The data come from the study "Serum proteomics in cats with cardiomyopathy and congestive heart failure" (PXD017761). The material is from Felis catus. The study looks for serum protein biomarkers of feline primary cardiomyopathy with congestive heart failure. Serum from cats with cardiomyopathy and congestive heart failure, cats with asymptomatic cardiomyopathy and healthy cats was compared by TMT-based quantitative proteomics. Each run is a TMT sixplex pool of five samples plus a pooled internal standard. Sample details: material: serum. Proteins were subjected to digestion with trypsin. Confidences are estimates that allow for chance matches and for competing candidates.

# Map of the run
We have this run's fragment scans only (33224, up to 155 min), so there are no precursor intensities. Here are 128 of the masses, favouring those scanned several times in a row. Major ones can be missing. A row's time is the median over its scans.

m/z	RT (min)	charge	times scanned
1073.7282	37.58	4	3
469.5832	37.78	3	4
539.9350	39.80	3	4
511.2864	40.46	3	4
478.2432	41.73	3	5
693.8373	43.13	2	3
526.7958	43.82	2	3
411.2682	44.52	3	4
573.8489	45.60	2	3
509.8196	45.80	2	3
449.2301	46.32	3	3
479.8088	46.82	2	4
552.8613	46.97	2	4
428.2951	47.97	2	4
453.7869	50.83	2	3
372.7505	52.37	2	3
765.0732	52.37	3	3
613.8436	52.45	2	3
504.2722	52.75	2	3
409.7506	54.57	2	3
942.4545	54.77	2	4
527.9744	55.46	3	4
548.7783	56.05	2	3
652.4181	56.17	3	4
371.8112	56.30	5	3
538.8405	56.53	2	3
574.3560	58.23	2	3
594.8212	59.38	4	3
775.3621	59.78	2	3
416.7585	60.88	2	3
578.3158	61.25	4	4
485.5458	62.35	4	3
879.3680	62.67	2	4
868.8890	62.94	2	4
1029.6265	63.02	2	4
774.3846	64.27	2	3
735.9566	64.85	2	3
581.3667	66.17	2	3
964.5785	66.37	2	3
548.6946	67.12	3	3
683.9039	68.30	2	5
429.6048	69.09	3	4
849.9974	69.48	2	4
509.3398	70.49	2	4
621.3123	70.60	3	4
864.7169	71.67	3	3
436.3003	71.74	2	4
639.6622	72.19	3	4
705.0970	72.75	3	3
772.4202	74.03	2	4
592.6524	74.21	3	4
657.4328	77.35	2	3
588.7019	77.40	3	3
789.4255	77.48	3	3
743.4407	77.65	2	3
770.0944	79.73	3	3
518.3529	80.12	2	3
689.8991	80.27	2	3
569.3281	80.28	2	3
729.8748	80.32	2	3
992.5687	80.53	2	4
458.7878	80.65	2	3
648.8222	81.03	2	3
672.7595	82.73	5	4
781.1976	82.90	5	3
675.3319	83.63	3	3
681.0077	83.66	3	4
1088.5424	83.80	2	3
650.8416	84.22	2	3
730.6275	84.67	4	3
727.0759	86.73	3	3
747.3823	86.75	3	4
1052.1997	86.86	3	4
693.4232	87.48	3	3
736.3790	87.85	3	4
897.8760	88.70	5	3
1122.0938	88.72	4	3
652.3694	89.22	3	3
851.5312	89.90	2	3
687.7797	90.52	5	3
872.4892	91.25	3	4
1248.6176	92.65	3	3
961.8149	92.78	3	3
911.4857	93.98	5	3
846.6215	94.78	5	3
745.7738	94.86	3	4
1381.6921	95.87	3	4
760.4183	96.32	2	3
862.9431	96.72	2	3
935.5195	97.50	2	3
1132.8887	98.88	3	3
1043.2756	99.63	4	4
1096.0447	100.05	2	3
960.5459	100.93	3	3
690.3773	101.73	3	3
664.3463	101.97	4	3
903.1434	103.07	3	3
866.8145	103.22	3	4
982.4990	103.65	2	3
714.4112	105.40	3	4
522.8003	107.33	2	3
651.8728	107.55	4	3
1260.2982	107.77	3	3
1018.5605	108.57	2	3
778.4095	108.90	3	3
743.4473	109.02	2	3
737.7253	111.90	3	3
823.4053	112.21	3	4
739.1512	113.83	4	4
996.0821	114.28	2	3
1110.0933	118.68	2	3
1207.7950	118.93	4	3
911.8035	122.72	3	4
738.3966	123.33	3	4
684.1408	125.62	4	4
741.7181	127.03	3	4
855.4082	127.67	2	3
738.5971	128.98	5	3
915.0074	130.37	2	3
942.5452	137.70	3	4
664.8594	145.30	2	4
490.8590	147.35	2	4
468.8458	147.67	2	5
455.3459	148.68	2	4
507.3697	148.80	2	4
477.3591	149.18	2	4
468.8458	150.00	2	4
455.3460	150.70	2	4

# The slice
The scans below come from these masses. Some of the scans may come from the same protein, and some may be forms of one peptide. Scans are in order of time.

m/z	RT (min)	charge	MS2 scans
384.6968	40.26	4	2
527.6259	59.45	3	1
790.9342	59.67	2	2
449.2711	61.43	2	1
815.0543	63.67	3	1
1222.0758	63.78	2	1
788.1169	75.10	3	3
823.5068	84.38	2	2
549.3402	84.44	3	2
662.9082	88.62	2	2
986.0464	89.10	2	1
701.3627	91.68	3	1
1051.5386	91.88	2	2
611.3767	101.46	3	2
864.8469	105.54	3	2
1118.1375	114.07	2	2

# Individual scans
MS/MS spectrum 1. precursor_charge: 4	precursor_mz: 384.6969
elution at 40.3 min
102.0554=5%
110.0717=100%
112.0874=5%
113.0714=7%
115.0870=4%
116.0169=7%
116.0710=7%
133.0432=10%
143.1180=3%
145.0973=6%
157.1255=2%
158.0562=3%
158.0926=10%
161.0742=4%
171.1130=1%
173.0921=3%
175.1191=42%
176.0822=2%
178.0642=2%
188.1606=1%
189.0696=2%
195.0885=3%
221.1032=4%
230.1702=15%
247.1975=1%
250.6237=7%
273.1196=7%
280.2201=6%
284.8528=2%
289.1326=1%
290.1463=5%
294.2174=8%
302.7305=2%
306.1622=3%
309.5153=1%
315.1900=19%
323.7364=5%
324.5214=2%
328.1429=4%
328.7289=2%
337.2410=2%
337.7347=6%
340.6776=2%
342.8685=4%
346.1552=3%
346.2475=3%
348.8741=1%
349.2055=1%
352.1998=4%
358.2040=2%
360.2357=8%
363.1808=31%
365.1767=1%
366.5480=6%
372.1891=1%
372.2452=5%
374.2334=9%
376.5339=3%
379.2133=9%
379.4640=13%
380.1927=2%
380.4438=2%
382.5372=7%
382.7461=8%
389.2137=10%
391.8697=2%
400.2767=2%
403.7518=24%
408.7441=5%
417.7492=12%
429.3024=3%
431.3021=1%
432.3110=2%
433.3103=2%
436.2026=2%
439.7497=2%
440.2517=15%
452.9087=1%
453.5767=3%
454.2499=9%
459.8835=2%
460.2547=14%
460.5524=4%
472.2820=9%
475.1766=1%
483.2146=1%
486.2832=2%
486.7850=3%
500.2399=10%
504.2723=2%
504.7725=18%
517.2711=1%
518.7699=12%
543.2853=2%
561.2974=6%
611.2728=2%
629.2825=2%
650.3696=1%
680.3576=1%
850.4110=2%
Sequences that fit: {"[TMT6plex]-K[TMT6plex]C[Carbamidomethyl]C[Carbamidomethyl]EHGMR": 0.99}
Protein: Complement C3 (C3, A0ABI8ASK7)
Interpreted peaks:
y1 +R 175.12
y2 +M 306.16
y3 +G 363.18
y4 +H 500.24
y4 2+ 250.62
y5 +E 629.28
y7 2+ +C[Carbamidomethyl]C[Carbamidomethyl] 475.18
b1 2+ +[TMT6plex]-K[TMT6plex] 294.22
b2 2+ +C[Carbamidomethyl] 374.23
b3 2+ +C[Carbamidomethyl] 454.25
b4 2+ +E 518.77
b5 3+ +H 391.87
y1-NH3 158.09
y2-NH3 289.13
y3-NH3 346.16
y4-NH3 483.21
y5-H2O 611.27
p-H2O 4+ 380.19
p-NH3 4+ 380.44
int GM-CO 161.07
int GM 189.07
int HG 195.09
imm. E 102.06
imm. H 110.07
imm. R-NH3 112.09
imm. C(cam) 133.04
intact tag 230.17

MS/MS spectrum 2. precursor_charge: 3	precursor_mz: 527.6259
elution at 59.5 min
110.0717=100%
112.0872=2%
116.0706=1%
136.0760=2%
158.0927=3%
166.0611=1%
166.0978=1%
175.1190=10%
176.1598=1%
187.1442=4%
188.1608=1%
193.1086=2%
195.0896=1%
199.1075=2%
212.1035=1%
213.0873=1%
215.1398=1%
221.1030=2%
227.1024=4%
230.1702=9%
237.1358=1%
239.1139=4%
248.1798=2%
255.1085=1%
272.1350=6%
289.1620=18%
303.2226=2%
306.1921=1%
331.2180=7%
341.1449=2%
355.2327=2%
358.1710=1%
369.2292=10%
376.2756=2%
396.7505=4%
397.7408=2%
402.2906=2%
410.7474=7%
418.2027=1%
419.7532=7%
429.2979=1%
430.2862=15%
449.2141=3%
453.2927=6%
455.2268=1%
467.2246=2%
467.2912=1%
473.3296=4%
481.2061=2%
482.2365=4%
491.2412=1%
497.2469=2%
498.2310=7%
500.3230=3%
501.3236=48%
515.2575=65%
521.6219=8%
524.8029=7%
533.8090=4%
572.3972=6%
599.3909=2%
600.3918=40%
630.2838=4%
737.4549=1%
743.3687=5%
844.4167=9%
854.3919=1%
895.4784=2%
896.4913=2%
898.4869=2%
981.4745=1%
Sequences that fit: {"[TMT6plex]-TVAVHTLDPENR": 0.99}
Protein: Complement C3 (C3, A0ABI8ASK7)
Interpreted peaks:
y1 +R 175.12
y2 +N 289.16
y3 +E 418.20
y4 +P 515.26
y5 +D 630.28
y6 +L 743.37
y7 +T 844.42
y8 +H 981.47
y8 2+ 491.24
b1 +[TMT6plex]-T 331.22
b2 +V 430.29
b3 +A 501.32
b4 +V 600.39
b5 +H 737.45
b5 2+ 369.23
b6 2+ +T 419.75
b8 2+ +LD 533.81
y1-NH3 158.09
y2-NH3 272.14
y4-H2O 497.25
y4-NH3 498.23
y8-H2O 2+ 482.24
b6-H2O 2+ 410.75
b7-H2O 2+ 467.29
b8-H2O 2+ 524.80
a1 303.22
a2 402.29
a3 473.33
a4 572.40
p-H2O 3+ 521.62
int TL-CO 187.14
int PE-CO 199.11
int DP 213.09
int TL 215.14
int HT-H2O 221.10
int PE 227.10
int VH 237.14
int HT 239.11
int PEN 341.14
int HTLD 467.22
imm. H 110.07
imm. R-NH3 112.09
intact tag 230.17

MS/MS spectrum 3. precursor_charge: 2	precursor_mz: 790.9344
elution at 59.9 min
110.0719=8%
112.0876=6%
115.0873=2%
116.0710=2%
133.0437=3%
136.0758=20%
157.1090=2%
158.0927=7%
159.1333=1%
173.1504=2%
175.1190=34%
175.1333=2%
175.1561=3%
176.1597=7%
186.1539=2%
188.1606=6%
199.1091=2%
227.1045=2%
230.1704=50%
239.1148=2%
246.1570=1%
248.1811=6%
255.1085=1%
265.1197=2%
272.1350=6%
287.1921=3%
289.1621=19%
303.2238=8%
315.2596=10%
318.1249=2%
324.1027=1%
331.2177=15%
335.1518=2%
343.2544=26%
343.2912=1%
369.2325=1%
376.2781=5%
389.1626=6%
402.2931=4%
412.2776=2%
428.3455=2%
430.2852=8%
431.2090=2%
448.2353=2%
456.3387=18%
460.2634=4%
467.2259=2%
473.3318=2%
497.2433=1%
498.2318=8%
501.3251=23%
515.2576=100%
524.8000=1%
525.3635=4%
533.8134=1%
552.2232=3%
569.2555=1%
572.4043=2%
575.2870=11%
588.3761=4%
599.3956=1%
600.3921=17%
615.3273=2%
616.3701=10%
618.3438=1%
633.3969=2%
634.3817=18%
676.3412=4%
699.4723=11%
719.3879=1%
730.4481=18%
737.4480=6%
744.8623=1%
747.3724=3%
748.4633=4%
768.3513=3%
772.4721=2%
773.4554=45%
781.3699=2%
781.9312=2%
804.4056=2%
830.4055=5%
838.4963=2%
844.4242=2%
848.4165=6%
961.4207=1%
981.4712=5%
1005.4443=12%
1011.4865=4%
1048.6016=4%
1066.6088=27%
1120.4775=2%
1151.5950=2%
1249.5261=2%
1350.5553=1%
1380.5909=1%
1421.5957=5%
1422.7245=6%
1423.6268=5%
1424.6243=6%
The same neutral mass as scan 2, at another charge and at about the same time. Shared peaks include that scan's b4, b5, b8 2+, y1, y2, y4, y7 and y8.
Sequences that fit: {"[TMT6plex]-TVAVHTLDPENR": 0.99}
Protein: Complement C3 (C3, A0ABI8ASK7)
Interpreted peaks:
y1 +R 175.12
y2 +N 289.16
y4 +PE 515.26
y7 +TLD 844.42
y8 +H 981.47
y10 +AV 1151.60
b1 +[TMT6plex]-T 331.22
b2 +V 430.29
b3 +A 501.33
b4 +V 600.39
b5 +H 737.45
b6 +T 838.50
b8 +LD 1066.61
b8 2+ 533.81
y1-H2O 157.11
y1-NH3 158.09
y2-NH3 272.14
y4-H2O 497.24
y4-NH3 498.23
b2-H2O 412.28
b8-H2O 1048.60
b8-H2O 2+ 524.80
a1 303.22
a2 402.29
a3 473.33
p-H2O 2+ 781.93
int PE-CO 199.11
int PE 227.10
int HT 239.11
int HTLD 467.23
imm. H 110.07
imm. R-NH3 112.09
intact tag 230.17

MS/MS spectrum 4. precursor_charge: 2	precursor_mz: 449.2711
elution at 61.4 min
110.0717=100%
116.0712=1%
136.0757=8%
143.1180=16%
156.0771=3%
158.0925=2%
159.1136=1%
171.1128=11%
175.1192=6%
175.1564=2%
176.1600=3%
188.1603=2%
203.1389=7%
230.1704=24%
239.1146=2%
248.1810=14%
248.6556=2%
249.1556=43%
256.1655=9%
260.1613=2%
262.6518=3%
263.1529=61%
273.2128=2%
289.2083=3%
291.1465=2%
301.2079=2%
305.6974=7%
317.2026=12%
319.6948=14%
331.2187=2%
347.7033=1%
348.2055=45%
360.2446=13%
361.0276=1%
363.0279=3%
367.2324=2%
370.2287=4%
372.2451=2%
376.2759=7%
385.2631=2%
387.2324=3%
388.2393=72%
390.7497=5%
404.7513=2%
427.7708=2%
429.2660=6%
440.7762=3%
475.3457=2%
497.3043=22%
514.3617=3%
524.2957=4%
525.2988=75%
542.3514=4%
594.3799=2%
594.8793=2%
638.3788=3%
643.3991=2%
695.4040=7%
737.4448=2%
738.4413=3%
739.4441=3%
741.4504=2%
Sequences that fit: {"[TMT6plex]-SAHLGLA": 0.95}
Protein: Complement C3 (C3, A0ABI8ASK7)
Interpreted peaks:
y2 +LA 203.14
y3 +G 260.16
b1 +[TMT6plex]-S 317.20
b2 +A 388.24
b3 +H 525.30
b4 +L 638.38
b4 2+ 319.69
b5 +G 695.40
b5 2+ 348.21
b6 2+ +L 404.75
b2-H2O 370.23
a1 289.21
a2 360.24
a3 497.30
int LG-CO 143.12
int LG 171.11
imm. H 110.07
intact tag 230.17

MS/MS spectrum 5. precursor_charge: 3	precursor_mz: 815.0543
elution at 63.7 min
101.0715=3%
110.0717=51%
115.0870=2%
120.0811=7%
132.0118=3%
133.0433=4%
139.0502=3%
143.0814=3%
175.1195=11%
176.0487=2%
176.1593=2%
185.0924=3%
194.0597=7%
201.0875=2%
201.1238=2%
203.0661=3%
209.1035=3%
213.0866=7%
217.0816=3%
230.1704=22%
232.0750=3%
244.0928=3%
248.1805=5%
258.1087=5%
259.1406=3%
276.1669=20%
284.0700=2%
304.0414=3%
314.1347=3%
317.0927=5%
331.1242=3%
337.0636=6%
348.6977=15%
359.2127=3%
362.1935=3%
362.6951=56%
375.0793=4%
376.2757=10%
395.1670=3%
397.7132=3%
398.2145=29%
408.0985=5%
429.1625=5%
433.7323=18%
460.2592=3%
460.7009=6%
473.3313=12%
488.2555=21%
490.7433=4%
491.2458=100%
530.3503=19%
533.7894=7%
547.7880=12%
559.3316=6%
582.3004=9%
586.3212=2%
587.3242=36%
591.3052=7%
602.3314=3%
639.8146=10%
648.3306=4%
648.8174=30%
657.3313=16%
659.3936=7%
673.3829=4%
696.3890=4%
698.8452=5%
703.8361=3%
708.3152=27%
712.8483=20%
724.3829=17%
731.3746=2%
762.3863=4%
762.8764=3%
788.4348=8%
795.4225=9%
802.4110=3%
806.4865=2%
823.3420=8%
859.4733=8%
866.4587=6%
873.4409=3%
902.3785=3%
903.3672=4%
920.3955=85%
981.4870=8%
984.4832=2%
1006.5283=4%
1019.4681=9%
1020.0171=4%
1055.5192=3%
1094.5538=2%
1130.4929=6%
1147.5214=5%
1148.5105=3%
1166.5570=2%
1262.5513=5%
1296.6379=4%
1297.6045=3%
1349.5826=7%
Sequences that fit: {"[TMT6plex]-EEVHAADLSDQVPDTDSETR": 0.99}
Protein: Complement C3 (C3, A0ABI8ASK7)
Interpreted peaks:
y1 +R 175.12
y2 +T 276.17
y6 708.32
y7 +D 823.34
y8 +P 920.40
y8 2+ 460.70
y9 +V 1019.47
y10 +Q 1147.52
y11 +D 1262.55
y12 +S 1349.58
b1 +[TMT6plex]-E 359.21
b2 +E 488.26
b3 +V 587.32
b4 +H 724.38
b4 2+ 362.70
b5 +A 795.42
b5 2+ 398.21
b6 +A 866.46
b6 2+ 433.73
b7 +D 981.49
b7 2+ 491.25
b8 2+ +L 547.79
b9 2+ +S 591.31
b10 +D 1296.64
b10 2+ 648.82
b11 2+ +Q 712.85
b12 2+ +V 762.39
y2-NH3 259.14
y8-H2O 902.38
y8-NH3 903.37
y10-NH3 1130.49
b9-H2O 2+ 582.30
b10-H2O 2+ 639.81
b11-H2O 2+ 703.84
a2 460.26
a3 559.33
a4 696.39
int AA-CO 115.09
int AA 143.08
int PD-CO 185.09
int LS 201.12
int SD 203.07
int HA 209.10
int PD 213.09
int DT 217.08
int DQ 244.09
int AAD 258.11
int PDT 314.13
int SDQ 331.12
int HAAD 395.17
int PDTD 429.16
imm. Q 101.07
imm. H 110.07
intact tag 230.17

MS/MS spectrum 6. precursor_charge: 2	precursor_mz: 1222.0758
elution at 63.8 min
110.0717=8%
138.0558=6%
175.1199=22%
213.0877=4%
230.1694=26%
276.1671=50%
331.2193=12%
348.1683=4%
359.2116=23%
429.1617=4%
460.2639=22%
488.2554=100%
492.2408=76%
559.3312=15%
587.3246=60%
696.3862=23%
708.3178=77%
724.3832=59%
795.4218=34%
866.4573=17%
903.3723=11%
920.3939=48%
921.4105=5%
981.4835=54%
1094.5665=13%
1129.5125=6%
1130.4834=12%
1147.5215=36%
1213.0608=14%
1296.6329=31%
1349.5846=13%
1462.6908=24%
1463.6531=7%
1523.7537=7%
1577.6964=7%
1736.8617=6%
The same neutral mass as scan 5, at another charge and at about the same time. The peaks in common include that scan's b7, b10, y1, y2, y6, y8, y10 and y12.
Sequences that fit: {"[TMT6plex]-EEVHAADLSDQVPDTDSETR": 0.99}
Protein: Complement C3 (C3, A0ABI8ASK7)
Interpreted peaks:
y1 +R 175.12
y2 +T 276.17
y4 +SE 492.24
y6 +TD 708.32
y8 +PD 920.39
y10 +QV 1147.52
y12 +SD 1349.58
y14 +DL 1577.70
b1 +[TMT6plex]-E 359.21
b2 +E 488.26
b3 +V 587.32
b4 +H 724.38
b5 +A 795.42
b6 +A 866.46
b7 +D 981.48
b8 +L 1094.57
b10 +SD 1296.63
b12 +QV 1523.75
y8-NH3 903.37
y10-H2O 1129.51
a1 331.22
a2 460.26
a3 559.33
a4 696.39
p-H2O 2+ 1213.06
int PD 213.09
int PDTD 429.16
imm. H 110.07
intact tag 230.17

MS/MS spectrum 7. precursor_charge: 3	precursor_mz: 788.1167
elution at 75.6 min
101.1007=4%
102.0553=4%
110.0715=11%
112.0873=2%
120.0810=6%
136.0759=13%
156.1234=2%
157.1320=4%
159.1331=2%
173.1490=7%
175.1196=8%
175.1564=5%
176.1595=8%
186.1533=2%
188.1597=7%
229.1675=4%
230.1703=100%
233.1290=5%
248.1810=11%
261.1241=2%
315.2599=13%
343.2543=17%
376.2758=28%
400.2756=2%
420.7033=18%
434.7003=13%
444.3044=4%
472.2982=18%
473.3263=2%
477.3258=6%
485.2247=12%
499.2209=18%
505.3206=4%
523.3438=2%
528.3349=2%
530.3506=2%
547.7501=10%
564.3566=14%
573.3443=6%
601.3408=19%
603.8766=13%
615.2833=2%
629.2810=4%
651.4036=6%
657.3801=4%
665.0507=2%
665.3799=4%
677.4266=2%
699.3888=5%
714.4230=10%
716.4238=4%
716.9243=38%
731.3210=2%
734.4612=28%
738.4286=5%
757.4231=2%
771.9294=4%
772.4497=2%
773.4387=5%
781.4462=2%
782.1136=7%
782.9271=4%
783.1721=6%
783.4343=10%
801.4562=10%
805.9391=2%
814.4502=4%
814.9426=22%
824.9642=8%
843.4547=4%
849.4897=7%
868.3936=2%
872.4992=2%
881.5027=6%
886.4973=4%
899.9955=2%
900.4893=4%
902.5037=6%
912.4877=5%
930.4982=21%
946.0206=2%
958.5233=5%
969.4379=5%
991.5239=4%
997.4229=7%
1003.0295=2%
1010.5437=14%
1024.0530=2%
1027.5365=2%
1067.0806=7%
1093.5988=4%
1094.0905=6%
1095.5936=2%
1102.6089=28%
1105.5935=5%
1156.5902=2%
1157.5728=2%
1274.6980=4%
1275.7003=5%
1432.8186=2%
Sequences that fit: {"[TMT6plex]-IEELSEPEK[TMT6plex]DGISTK[TMT6plex]": 0.99}
Protein: Complement C3 (C3, A0ABI8ASK7)
Interpreted peaks:
y1 +K[TMT6plex] 376.28
y2 +T 477.33
y3 +S 564.36
y5 +GI 734.46
y6 +D 849.49
y7 2+ +K[TMT6plex] 603.88
y9 2+ +PE 716.92
y10 2+ +E 781.45
y11 2+ +S 824.96
y12 2+ +L 881.50
y13 2+ +E 946.02
y14 2+ +E 1010.54
b1 +[TMT6plex]-I 343.25
b2 +E 472.30
b3 +E 601.34
b4 +L 714.42
b5 +S 801.46
b6 +E 930.50
b8 +PE 1156.59
b9 2+ +K[TMT6plex] 757.42
b10 2+ +D 814.94
b11 2+ +G 843.45
b12 2+ +I 900.00
y12-H2O 2+ 872.50
b6-H2O 912.49
b10-H2O 2+ 805.94
a1 315.26
a2 444.30
a3 573.34
a6 902.50
p-H2O 3+ 782.11
int PEK[TMT6plex]D 699.39
imm. E 102.06
intact tag 230.17
b12 2+ 13C 900.49

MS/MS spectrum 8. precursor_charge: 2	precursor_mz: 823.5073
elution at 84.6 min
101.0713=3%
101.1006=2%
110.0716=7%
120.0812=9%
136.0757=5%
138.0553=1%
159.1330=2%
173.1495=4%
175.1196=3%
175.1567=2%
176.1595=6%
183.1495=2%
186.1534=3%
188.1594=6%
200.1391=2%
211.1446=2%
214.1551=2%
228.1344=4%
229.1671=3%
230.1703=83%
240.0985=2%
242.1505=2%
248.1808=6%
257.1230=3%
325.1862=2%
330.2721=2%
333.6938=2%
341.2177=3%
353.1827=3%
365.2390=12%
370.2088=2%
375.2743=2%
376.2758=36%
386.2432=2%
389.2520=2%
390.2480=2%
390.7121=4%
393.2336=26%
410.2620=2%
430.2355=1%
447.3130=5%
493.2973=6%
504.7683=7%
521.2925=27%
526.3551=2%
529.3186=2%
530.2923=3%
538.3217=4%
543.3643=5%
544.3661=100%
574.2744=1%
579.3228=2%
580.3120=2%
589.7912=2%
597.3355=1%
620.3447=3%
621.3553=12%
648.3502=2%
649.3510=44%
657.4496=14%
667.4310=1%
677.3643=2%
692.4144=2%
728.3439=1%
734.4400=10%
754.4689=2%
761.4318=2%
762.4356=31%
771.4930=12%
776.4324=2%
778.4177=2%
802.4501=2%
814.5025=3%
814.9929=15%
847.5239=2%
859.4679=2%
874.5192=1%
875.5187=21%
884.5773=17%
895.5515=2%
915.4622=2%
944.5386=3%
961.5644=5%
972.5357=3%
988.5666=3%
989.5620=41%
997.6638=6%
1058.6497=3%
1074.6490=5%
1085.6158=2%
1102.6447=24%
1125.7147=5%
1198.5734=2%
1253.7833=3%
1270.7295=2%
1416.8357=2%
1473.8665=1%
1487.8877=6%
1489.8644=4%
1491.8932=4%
Sequences that fit: {"[TMT6plex]-YQQILNIPAK[TMT6plex]": 0.99}
Protein: Complement C3 (C3, A0ABI8ASK7)
Interpreted peaks:
y1 +K[TMT6plex] 376.28
y2 +A 447.31
y3 +P 544.37
y4 +I 657.45
y5 +N 771.49
y6 +L 884.58
y7 +I 997.66
y8 +Q 1125.71
y9 +Q 1253.78
b1 +[TMT6plex]-Y 393.23
b2 +Q 521.29
b3 +Q 649.35
b4 +I 762.44
b5 +L 875.52
b6 +N 989.56
b7 +I 1102.64
b9 +PA 1270.73
y3-H2O 526.36
y5-NH3 754.47
b6-NH3 972.54
b7-NH3 1085.62
a1 365.24
a2 493.30
a3 621.36
a4 734.44
a5 847.52
a6 961.56
a7 1074.65
p-H2O 2+ 814.50
p-NH3 2+ 814.99
int IP-CO 183.15
int LN-CO 200.14
int IP 211.14
int QI-CO 214.16
int LN 228.13
int QI 242.15
int QQ 257.12
int NIP 325.19
int ILN 341.22
int QQI 370.21
imm. Q 101.07
imm. Y 136.08
intact tag 230.17

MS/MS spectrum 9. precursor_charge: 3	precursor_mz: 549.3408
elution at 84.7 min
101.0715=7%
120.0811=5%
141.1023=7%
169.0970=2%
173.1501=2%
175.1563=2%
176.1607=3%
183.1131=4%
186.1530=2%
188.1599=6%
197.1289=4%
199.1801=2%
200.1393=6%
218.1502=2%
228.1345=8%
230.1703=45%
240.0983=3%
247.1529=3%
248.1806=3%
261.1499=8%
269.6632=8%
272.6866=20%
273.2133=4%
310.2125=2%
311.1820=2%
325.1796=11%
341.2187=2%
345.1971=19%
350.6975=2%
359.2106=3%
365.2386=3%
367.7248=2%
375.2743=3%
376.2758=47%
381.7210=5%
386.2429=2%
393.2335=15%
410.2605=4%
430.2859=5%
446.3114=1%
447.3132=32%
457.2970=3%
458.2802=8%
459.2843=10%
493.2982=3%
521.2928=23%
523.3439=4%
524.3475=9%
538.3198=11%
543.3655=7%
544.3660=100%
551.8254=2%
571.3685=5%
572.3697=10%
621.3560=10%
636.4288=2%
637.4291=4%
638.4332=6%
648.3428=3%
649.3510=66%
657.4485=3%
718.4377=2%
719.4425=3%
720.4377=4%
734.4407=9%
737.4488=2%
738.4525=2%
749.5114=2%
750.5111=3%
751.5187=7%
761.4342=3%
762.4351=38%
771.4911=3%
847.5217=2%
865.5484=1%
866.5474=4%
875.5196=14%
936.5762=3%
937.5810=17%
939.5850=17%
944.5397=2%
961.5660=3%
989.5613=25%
The same neutral mass as scan 8, at another charge and at about the same time. The peaks in common include that scan's b4, b5, b6, y1, y2, y3, y4 and y5.
Sequences that fit: {"[TMT6plex]-YQQILNIPAK[TMT6plex]": 0.99}
Protein: Complement C3 (C3, A0ABI8ASK7)
Interpreted peaks:
y1 +K[TMT6plex] 376.28
y2 +A 447.31
y3 +P 544.37
y3 2+ 272.69
y4 +I 657.45
y5 +N 771.49
b1 +[TMT6plex]-Y 393.23
b2 +Q 521.29
b3 +Q 649.35
b4 +I 762.44
b5 +L 875.52
b6 +N 989.56
y2-NH3 430.29
a1 365.24
a2 493.30
a3 621.36
a4 734.44
a5 847.52
a6 961.57
int PA-CO 141.10
int PA 169.10
int LN-CO 200.14
int LN 228.13
int ILN 341.22
imm. Q 101.07
intact tag 230.17

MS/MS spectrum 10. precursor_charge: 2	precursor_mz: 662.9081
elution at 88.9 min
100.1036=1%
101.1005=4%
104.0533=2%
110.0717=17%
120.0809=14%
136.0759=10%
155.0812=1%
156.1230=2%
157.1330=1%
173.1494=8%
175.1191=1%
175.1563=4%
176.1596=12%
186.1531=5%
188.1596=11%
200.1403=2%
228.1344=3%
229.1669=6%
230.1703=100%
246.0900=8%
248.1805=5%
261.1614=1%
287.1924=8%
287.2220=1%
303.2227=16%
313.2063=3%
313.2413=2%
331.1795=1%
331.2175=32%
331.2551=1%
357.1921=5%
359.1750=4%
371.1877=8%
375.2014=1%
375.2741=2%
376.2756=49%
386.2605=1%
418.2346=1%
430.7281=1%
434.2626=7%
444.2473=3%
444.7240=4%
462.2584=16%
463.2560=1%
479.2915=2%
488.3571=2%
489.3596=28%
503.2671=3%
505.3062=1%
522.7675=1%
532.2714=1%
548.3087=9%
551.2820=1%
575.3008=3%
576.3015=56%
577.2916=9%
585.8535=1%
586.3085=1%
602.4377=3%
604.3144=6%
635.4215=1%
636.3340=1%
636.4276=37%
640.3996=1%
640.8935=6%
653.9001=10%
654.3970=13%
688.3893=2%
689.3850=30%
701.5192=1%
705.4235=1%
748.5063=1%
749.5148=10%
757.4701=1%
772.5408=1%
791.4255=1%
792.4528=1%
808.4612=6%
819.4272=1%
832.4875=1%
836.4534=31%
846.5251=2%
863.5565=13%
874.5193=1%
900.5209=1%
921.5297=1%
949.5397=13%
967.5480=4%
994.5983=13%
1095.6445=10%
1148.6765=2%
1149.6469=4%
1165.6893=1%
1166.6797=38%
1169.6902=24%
Sequences that fit: {"[TMT6plex]-TMNIFLK[TMT6plex]": 0.99}
Protein: Complement C3 (C3, A0ABI8ASK7)
Interpreted peaks:
y1 +K[TMT6plex] 376.28
y2 +L 489.36
y3 +F 636.43
y4 +I 749.51
y5 +N 863.56
y6 +M 994.60
b1 +[TMT6plex]-T 331.22
b2 +M 462.26
b3 +N 576.30
b4 +I 689.39
b5 +F 836.45
b6 +L 949.54
y5-NH3 846.53
b2-H2O 444.25
b5-NH3 819.43
a1 303.22
a2 434.26
a3 548.31
a5 808.46
p-H2O 2+ 653.90
p-NH3 2+ 654.40
int NI-CO 200.14
int NI 228.13
int MN 246.09
int IF 261.16
int MNI 359.18
int NIF 375.20
imm. M 104.05
imm. F 120.08
intact tag 230.17

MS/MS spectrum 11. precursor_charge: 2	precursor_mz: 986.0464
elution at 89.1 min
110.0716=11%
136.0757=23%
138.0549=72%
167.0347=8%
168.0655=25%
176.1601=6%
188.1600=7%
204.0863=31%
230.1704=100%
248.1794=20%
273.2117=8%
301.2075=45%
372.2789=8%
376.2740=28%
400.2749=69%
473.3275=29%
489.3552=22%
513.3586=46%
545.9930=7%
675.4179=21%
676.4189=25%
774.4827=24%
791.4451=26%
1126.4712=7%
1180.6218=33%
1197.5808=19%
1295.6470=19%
Sequences that fit: {"[TMT6plex]-AVLYN[Deamidated]YQDVGELK[TMT6plex]": 0.99}
Protein: Complement C3 (C3, A0ABI8ASK7)
Interpreted peaks:
y1 +K[TMT6plex] 376.27
y2 +L 489.36
y4 +GE 675.42
y5 +V 774.48
y8 +YQD 1180.62
y9 +N[Deamidated] 1295.65
b1 +[TMT6plex]-A 301.21
b2 +V 400.27
b3 +L 513.36
b4 +Y 676.42
b5 +N[Deamidated] 791.45
b8 +YQD 1197.58
a1 273.21
a2 372.28
imm. Y 136.08
intact tag 230.17

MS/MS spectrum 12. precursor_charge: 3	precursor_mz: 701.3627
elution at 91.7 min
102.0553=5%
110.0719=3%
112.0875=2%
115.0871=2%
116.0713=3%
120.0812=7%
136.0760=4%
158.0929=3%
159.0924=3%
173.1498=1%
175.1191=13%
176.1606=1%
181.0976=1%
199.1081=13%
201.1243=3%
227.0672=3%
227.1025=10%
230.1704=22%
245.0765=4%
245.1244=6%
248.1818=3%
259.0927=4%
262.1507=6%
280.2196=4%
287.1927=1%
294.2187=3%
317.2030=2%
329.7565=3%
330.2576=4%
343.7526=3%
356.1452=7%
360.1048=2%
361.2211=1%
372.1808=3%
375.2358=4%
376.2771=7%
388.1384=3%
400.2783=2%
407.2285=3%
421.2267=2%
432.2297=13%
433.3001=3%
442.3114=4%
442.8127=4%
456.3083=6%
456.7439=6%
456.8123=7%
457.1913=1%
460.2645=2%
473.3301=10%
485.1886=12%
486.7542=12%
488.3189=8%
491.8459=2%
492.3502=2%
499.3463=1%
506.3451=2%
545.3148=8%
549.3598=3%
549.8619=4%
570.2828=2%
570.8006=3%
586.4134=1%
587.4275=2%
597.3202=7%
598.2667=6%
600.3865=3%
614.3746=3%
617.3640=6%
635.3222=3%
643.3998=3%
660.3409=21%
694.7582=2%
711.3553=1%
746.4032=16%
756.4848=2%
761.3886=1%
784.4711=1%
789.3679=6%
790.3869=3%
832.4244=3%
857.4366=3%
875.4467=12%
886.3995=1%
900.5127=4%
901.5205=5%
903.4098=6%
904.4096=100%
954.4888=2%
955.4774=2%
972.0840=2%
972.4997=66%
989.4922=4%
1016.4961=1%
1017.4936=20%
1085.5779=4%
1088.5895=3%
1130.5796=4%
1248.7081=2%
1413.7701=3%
Sequences that fit: {"[TMT6plex]-SDLDEDIIPEEEIISR": 0.99}
Protein: Complement C3 (C3, A0ABI8ASK7)
Interpreted peaks:
y1 +R 175.12
y2 +S 262.15
y3 +I 375.24
y4 +I 488.32
y5 +E 617.36
y6 +E 746.40
y7 +E 875.45
y8 +P 972.50
y8 2+ 486.75
y9 +I 1085.58
b1 +[TMT6plex]-S 317.20
b2 +D 432.23
b3 +L 545.31
b4 +D 660.34
b6 +ED 904.41
b7 +I 1017.49
b8 +I 1130.58
y1-NH3 158.09
y2-NH3 245.12
y7-H2O 857.44
y8-H2O 954.49
y8-NH3 955.48
b6-H2O 886.40
int PE-CO 199.11
int IS 201.12
int DE-H2O 227.07
int PE 227.10
int DE 245.08
int EE 259.09
int PEE 356.15
int DED 360.10
int EEE 388.14
int PEEE 485.19
int PEEEII 711.36
imm. E 102.06
imm. R-NH3 112.09
intact tag 230.17

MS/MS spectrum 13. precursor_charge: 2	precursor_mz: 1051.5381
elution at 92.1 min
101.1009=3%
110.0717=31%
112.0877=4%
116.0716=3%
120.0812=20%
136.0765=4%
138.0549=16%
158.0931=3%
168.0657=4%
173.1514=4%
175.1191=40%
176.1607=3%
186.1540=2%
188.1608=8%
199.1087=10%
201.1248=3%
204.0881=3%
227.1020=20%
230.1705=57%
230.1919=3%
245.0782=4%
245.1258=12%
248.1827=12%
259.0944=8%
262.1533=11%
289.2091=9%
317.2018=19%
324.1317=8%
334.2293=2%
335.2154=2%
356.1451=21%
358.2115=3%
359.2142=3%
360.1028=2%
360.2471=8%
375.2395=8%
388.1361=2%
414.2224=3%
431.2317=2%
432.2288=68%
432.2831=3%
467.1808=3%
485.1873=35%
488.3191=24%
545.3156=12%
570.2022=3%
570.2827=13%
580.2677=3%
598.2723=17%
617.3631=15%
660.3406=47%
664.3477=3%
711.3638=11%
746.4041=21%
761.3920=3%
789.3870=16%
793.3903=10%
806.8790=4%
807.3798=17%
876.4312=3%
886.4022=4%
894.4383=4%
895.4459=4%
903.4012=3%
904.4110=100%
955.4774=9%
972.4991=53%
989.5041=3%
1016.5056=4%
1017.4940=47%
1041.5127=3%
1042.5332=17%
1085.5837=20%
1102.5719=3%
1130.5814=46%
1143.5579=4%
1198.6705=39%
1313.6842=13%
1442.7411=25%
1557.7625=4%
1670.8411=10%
The same neutral mass as scan 12, at another charge and at about the same time. The peaks in common include scan 12's y1, y2, y3, y4, y5, y6, y8 and y9.
Sequences that fit: {"[TMT6plex]-SDLDEDIIPEEEIISR": 0.99}
Protein: Complement C3 (C3, A0ABI8ASK7)
Interpreted peaks:
y1 +R 175.12
y2 +S 262.15
y3 +I 375.24
y4 +I 488.32
y5 +E 617.36
y6 +E 746.40
y8 +PE 972.50
y9 +I 1085.58
y10 +I 1198.67
y11 +D 1313.68
y12 +E 1442.74
y13 +D 1557.76
y14 +L 1670.84
b1 +[TMT6plex]-S 317.20
b2 +D 432.23
b3 +L 545.32
b4 +D 660.34
b5 +E 789.39
b6 +D 904.41
b7 +I 1017.49
b8 +I 1130.58
y1-NH3 158.09
y2-NH3 245.13
y3-NH3 358.21
y8-NH3 955.48
b2-H2O 414.22
b6-H2O 886.40
a1 289.21
a5 761.39
a7 989.50
p-H2O 2+ 1042.53
int PE-CO 199.11
int IS 201.12
int PE 227.10
int DE 245.08
int EE 259.09
int PEE 356.15
int DED 360.10
int EEE 388.14
int PEEE 485.19
int PEEEI 598.27
imm. R-NH3 112.09
intact tag 230.17

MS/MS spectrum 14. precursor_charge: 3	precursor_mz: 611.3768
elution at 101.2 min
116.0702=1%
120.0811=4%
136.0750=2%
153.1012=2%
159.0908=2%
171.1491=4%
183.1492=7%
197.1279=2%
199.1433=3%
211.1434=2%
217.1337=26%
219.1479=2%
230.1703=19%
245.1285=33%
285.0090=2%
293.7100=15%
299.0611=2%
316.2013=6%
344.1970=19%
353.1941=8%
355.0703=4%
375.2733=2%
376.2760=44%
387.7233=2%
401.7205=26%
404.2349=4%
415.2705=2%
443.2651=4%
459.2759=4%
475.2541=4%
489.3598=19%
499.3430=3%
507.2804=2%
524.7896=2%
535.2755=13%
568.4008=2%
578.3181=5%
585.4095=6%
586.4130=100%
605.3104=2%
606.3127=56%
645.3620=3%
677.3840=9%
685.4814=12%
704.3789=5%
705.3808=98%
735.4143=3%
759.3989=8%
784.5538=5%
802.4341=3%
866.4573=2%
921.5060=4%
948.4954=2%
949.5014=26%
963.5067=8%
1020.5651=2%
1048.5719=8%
Sequences that fit: {"[TMT6plex]-SSMAVPFVVVPLK[TMT6plex]": 0.99}
Protein: Complement C3 (C3, A0ABI8ASK7)
Interpreted peaks:
y1 +K[TMT6plex] 376.28
y2 +L 489.36
y3 +P 586.41
y3 2+ 293.71
y4 +V 685.48
y5 +V 784.55
b2 +[TMT6plex]-SS 404.23
b3 +M 535.28
b4 +A 606.31
b5 +V 705.38
b6 +P 802.43
b7 +F 949.50
b8 +V 1048.57
y3-H2O 568.40
a3 507.28
a4 578.32
a5 677.38
a7 921.51
int VV-CO 171.15
int PL-CO 183.15
int VP 197.13
int VV 199.14
int PL 211.14
int PF-CO 217.13
int PF 245.13
int VPF 344.20
int VPFV 443.27
imm. F 120.08
intact tag 230.17

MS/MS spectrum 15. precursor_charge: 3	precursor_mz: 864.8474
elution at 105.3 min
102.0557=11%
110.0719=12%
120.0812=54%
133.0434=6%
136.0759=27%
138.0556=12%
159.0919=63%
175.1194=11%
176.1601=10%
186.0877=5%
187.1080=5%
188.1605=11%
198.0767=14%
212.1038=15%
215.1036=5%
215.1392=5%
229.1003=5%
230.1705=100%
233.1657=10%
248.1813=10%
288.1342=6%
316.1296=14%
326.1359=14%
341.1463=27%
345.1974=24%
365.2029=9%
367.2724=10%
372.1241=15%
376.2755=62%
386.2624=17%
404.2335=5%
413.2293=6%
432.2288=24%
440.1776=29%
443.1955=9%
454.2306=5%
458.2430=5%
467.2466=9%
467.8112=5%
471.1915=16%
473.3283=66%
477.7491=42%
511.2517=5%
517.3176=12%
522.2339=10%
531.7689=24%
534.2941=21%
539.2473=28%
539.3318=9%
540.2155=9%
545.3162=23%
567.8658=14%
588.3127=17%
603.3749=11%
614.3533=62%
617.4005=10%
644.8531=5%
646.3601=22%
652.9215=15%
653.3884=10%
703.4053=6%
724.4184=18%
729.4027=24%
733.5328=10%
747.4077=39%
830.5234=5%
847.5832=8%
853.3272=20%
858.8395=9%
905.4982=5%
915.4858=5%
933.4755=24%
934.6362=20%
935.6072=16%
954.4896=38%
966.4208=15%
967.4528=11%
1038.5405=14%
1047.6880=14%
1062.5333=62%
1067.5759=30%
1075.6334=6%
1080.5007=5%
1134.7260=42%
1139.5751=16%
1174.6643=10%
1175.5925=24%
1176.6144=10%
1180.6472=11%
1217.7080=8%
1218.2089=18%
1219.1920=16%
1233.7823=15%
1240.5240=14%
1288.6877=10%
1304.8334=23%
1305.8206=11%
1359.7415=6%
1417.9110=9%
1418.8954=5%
Sequences that fit: {"[TMT6plex]-DSITTWEILAVSLSNK[TMT6plex]K[TMT6plex]": 0.99}
Protein: Complement C3 (C3, A0ABI8ASK7)
Interpreted peaks:
y1 +K[TMT6plex] 376.28
y2 +K[TMT6plex] 733.53
y2 2+ 367.27
y3 +N 847.58
y4 2+ +S 467.81
y5 +L 1047.69
y6 +S 1134.73
y6 2+ 567.87
y7 +V 1233.78
y7 2+ 617.40
y8 +A 1304.83
y8 2+ 652.92
y9 +L 1417.91
y11 2+ +EI 830.52
b1 +[TMT6plex]-D 345.20
b2 +S 432.23
b3 +I 545.32
b4 +T 646.36
b5 +T 747.41
b6 +W 933.48
b7 +E 1062.53
b8 +I 1175.59
b9 +L 1288.69
b10 +A 1359.74
b5-H2O 729.40
b6-H2O 915.49
a2 404.23
a3 517.32
a6 905.50
p-H2O 3+ 858.84
imm. E 102.06
imm. W 159.09
intact tag 230.17

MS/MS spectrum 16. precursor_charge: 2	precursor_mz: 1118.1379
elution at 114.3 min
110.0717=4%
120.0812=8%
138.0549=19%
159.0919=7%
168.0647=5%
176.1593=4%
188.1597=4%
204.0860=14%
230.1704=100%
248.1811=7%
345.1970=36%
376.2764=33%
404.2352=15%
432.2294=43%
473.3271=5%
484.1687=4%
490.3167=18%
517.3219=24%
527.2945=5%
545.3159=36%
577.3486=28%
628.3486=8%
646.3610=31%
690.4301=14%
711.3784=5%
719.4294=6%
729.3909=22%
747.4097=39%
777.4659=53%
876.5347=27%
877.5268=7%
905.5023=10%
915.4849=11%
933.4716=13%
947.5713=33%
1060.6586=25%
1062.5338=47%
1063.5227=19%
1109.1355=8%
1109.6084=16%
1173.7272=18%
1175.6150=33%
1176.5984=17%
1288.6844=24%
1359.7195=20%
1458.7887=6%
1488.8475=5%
Against scan 15, this peptide measures about 357.26 Da lighter. Recurring here: that scan's b4, b5, b6, b7, b8, b9, b10 and y1. Shifted by that mass: scan 15's y3 to 490.32 (y2 here), y5 to 690.43 (y4 here), y6 to 777.47 (y5 here), y7 to 876.53 (y6 here), y8 to 947.57 (y7 here).
Sequences that fit: {"[TMT6plex]-DSITTWEILAVSLSNK[TMT6plex]": 0.99}
Protein: Complement C3 (C3, A0ABI8ASK7)
Interpreted peaks:
y1 +K[TMT6plex] 376.28
y2 +N 490.32
y3 +S 577.35
y4 +L 690.43
y5 +S 777.47
y6 +V 876.53
y7 +A 947.57
y8 +L 1060.66
y9 +I 1173.73
y11 +WE 1488.85
b1 +[TMT6plex]-D 345.20
b2 +S 432.23
b3 +I 545.32
b4 +T 646.36
b5 +T 747.41
b6 +W 933.47
b7 +E 1062.53
b8 +I 1175.62
b9 +L 1288.68
b10 +A 1359.72
b11 +V 1458.79
b3-H2O 527.29
b4-H2O 628.35
b5-H2O 729.39
b6-H2O 915.48
a2 404.24
a3 517.32
p-H2O 2+ 1109.14
p-NH3 2+ 1109.61
imm. W 159.09
intact tag 230.17

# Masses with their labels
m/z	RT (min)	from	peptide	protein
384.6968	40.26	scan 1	[TMT6plex]-K[TMT6plex]C[Carbamidomethyl]C[Carbamidomethyl]EHGMR	Complement C3 (A0ABI8ASK7)
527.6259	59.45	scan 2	[TMT6plex]-TVAVHTLDPENR	Complement C3 (A0ABI8ASK7)
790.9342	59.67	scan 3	[TMT6plex]-TVAVHTLDPENR	Complement C3 (A0ABI8ASK7)
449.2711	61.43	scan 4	[TMT6plex]-SAHLGLA	Complement C3 (A0ABI8ASK7)
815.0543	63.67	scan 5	[TMT6plex]-EEVHAADLSDQVPDTDSETR	Complement C3 (A0ABI8ASK7)
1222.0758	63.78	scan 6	[TMT6plex]-EEVHAADLSDQVPDTDSETR	Complement C3 (A0ABI8ASK7)
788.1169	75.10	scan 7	[TMT6plex]-IEELSEPEK[TMT6plex]DGISTK[TMT6plex]	Complement C3 (A0ABI8ASK7)
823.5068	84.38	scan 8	[TMT6plex]-YQQILNIPAK[TMT6plex]	Complement C3 (A0ABI8ASK7)
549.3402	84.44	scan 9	[TMT6plex]-YQQILNIPAK[TMT6plex]	Complement C3 (A0ABI8ASK7)
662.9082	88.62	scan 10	[TMT6plex]-TMNIFLK[TMT6plex]	Complement C3 (A0ABI8ASK7)
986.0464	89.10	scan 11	[TMT6plex]-AVLYN[Deamidated]YQDVGELK[TMT6plex]	Complement C3 (A0ABI8ASK7)
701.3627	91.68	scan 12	[TMT6plex]-SDLDEDIIPEEEIISR	Complement C3 (A0ABI8ASK7)
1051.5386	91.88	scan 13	[TMT6plex]-SDLDEDIIPEEEIISR	Complement C3 (A0ABI8ASK7)
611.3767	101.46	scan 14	[TMT6plex]-SSMAVPFVVVPLK[TMT6plex]	Complement C3 (A0ABI8ASK7)
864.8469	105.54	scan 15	[TMT6plex]-DSITTWEILAVSLSNK[TMT6plex]K[TMT6plex]	Complement C3 (A0ABI8ASK7)
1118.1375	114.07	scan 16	[TMT6plex]-DSITTWEILAVSLSNK[TMT6plex]	Complement C3 (A0ABI8ASK7)

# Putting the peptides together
- Scans 1, 2, 3, 4, 5, 6, 7, 8, 9, 10, 11, 12, 13, 14, 15 and 16: 12 peptides of Complement C3 (C3, A0ABI8ASK7). These scans cover residues 693-700, 742-748, 750-765, 776-814, 850-862, 883-905, 942-953 and 961-980 of its 1741 residues.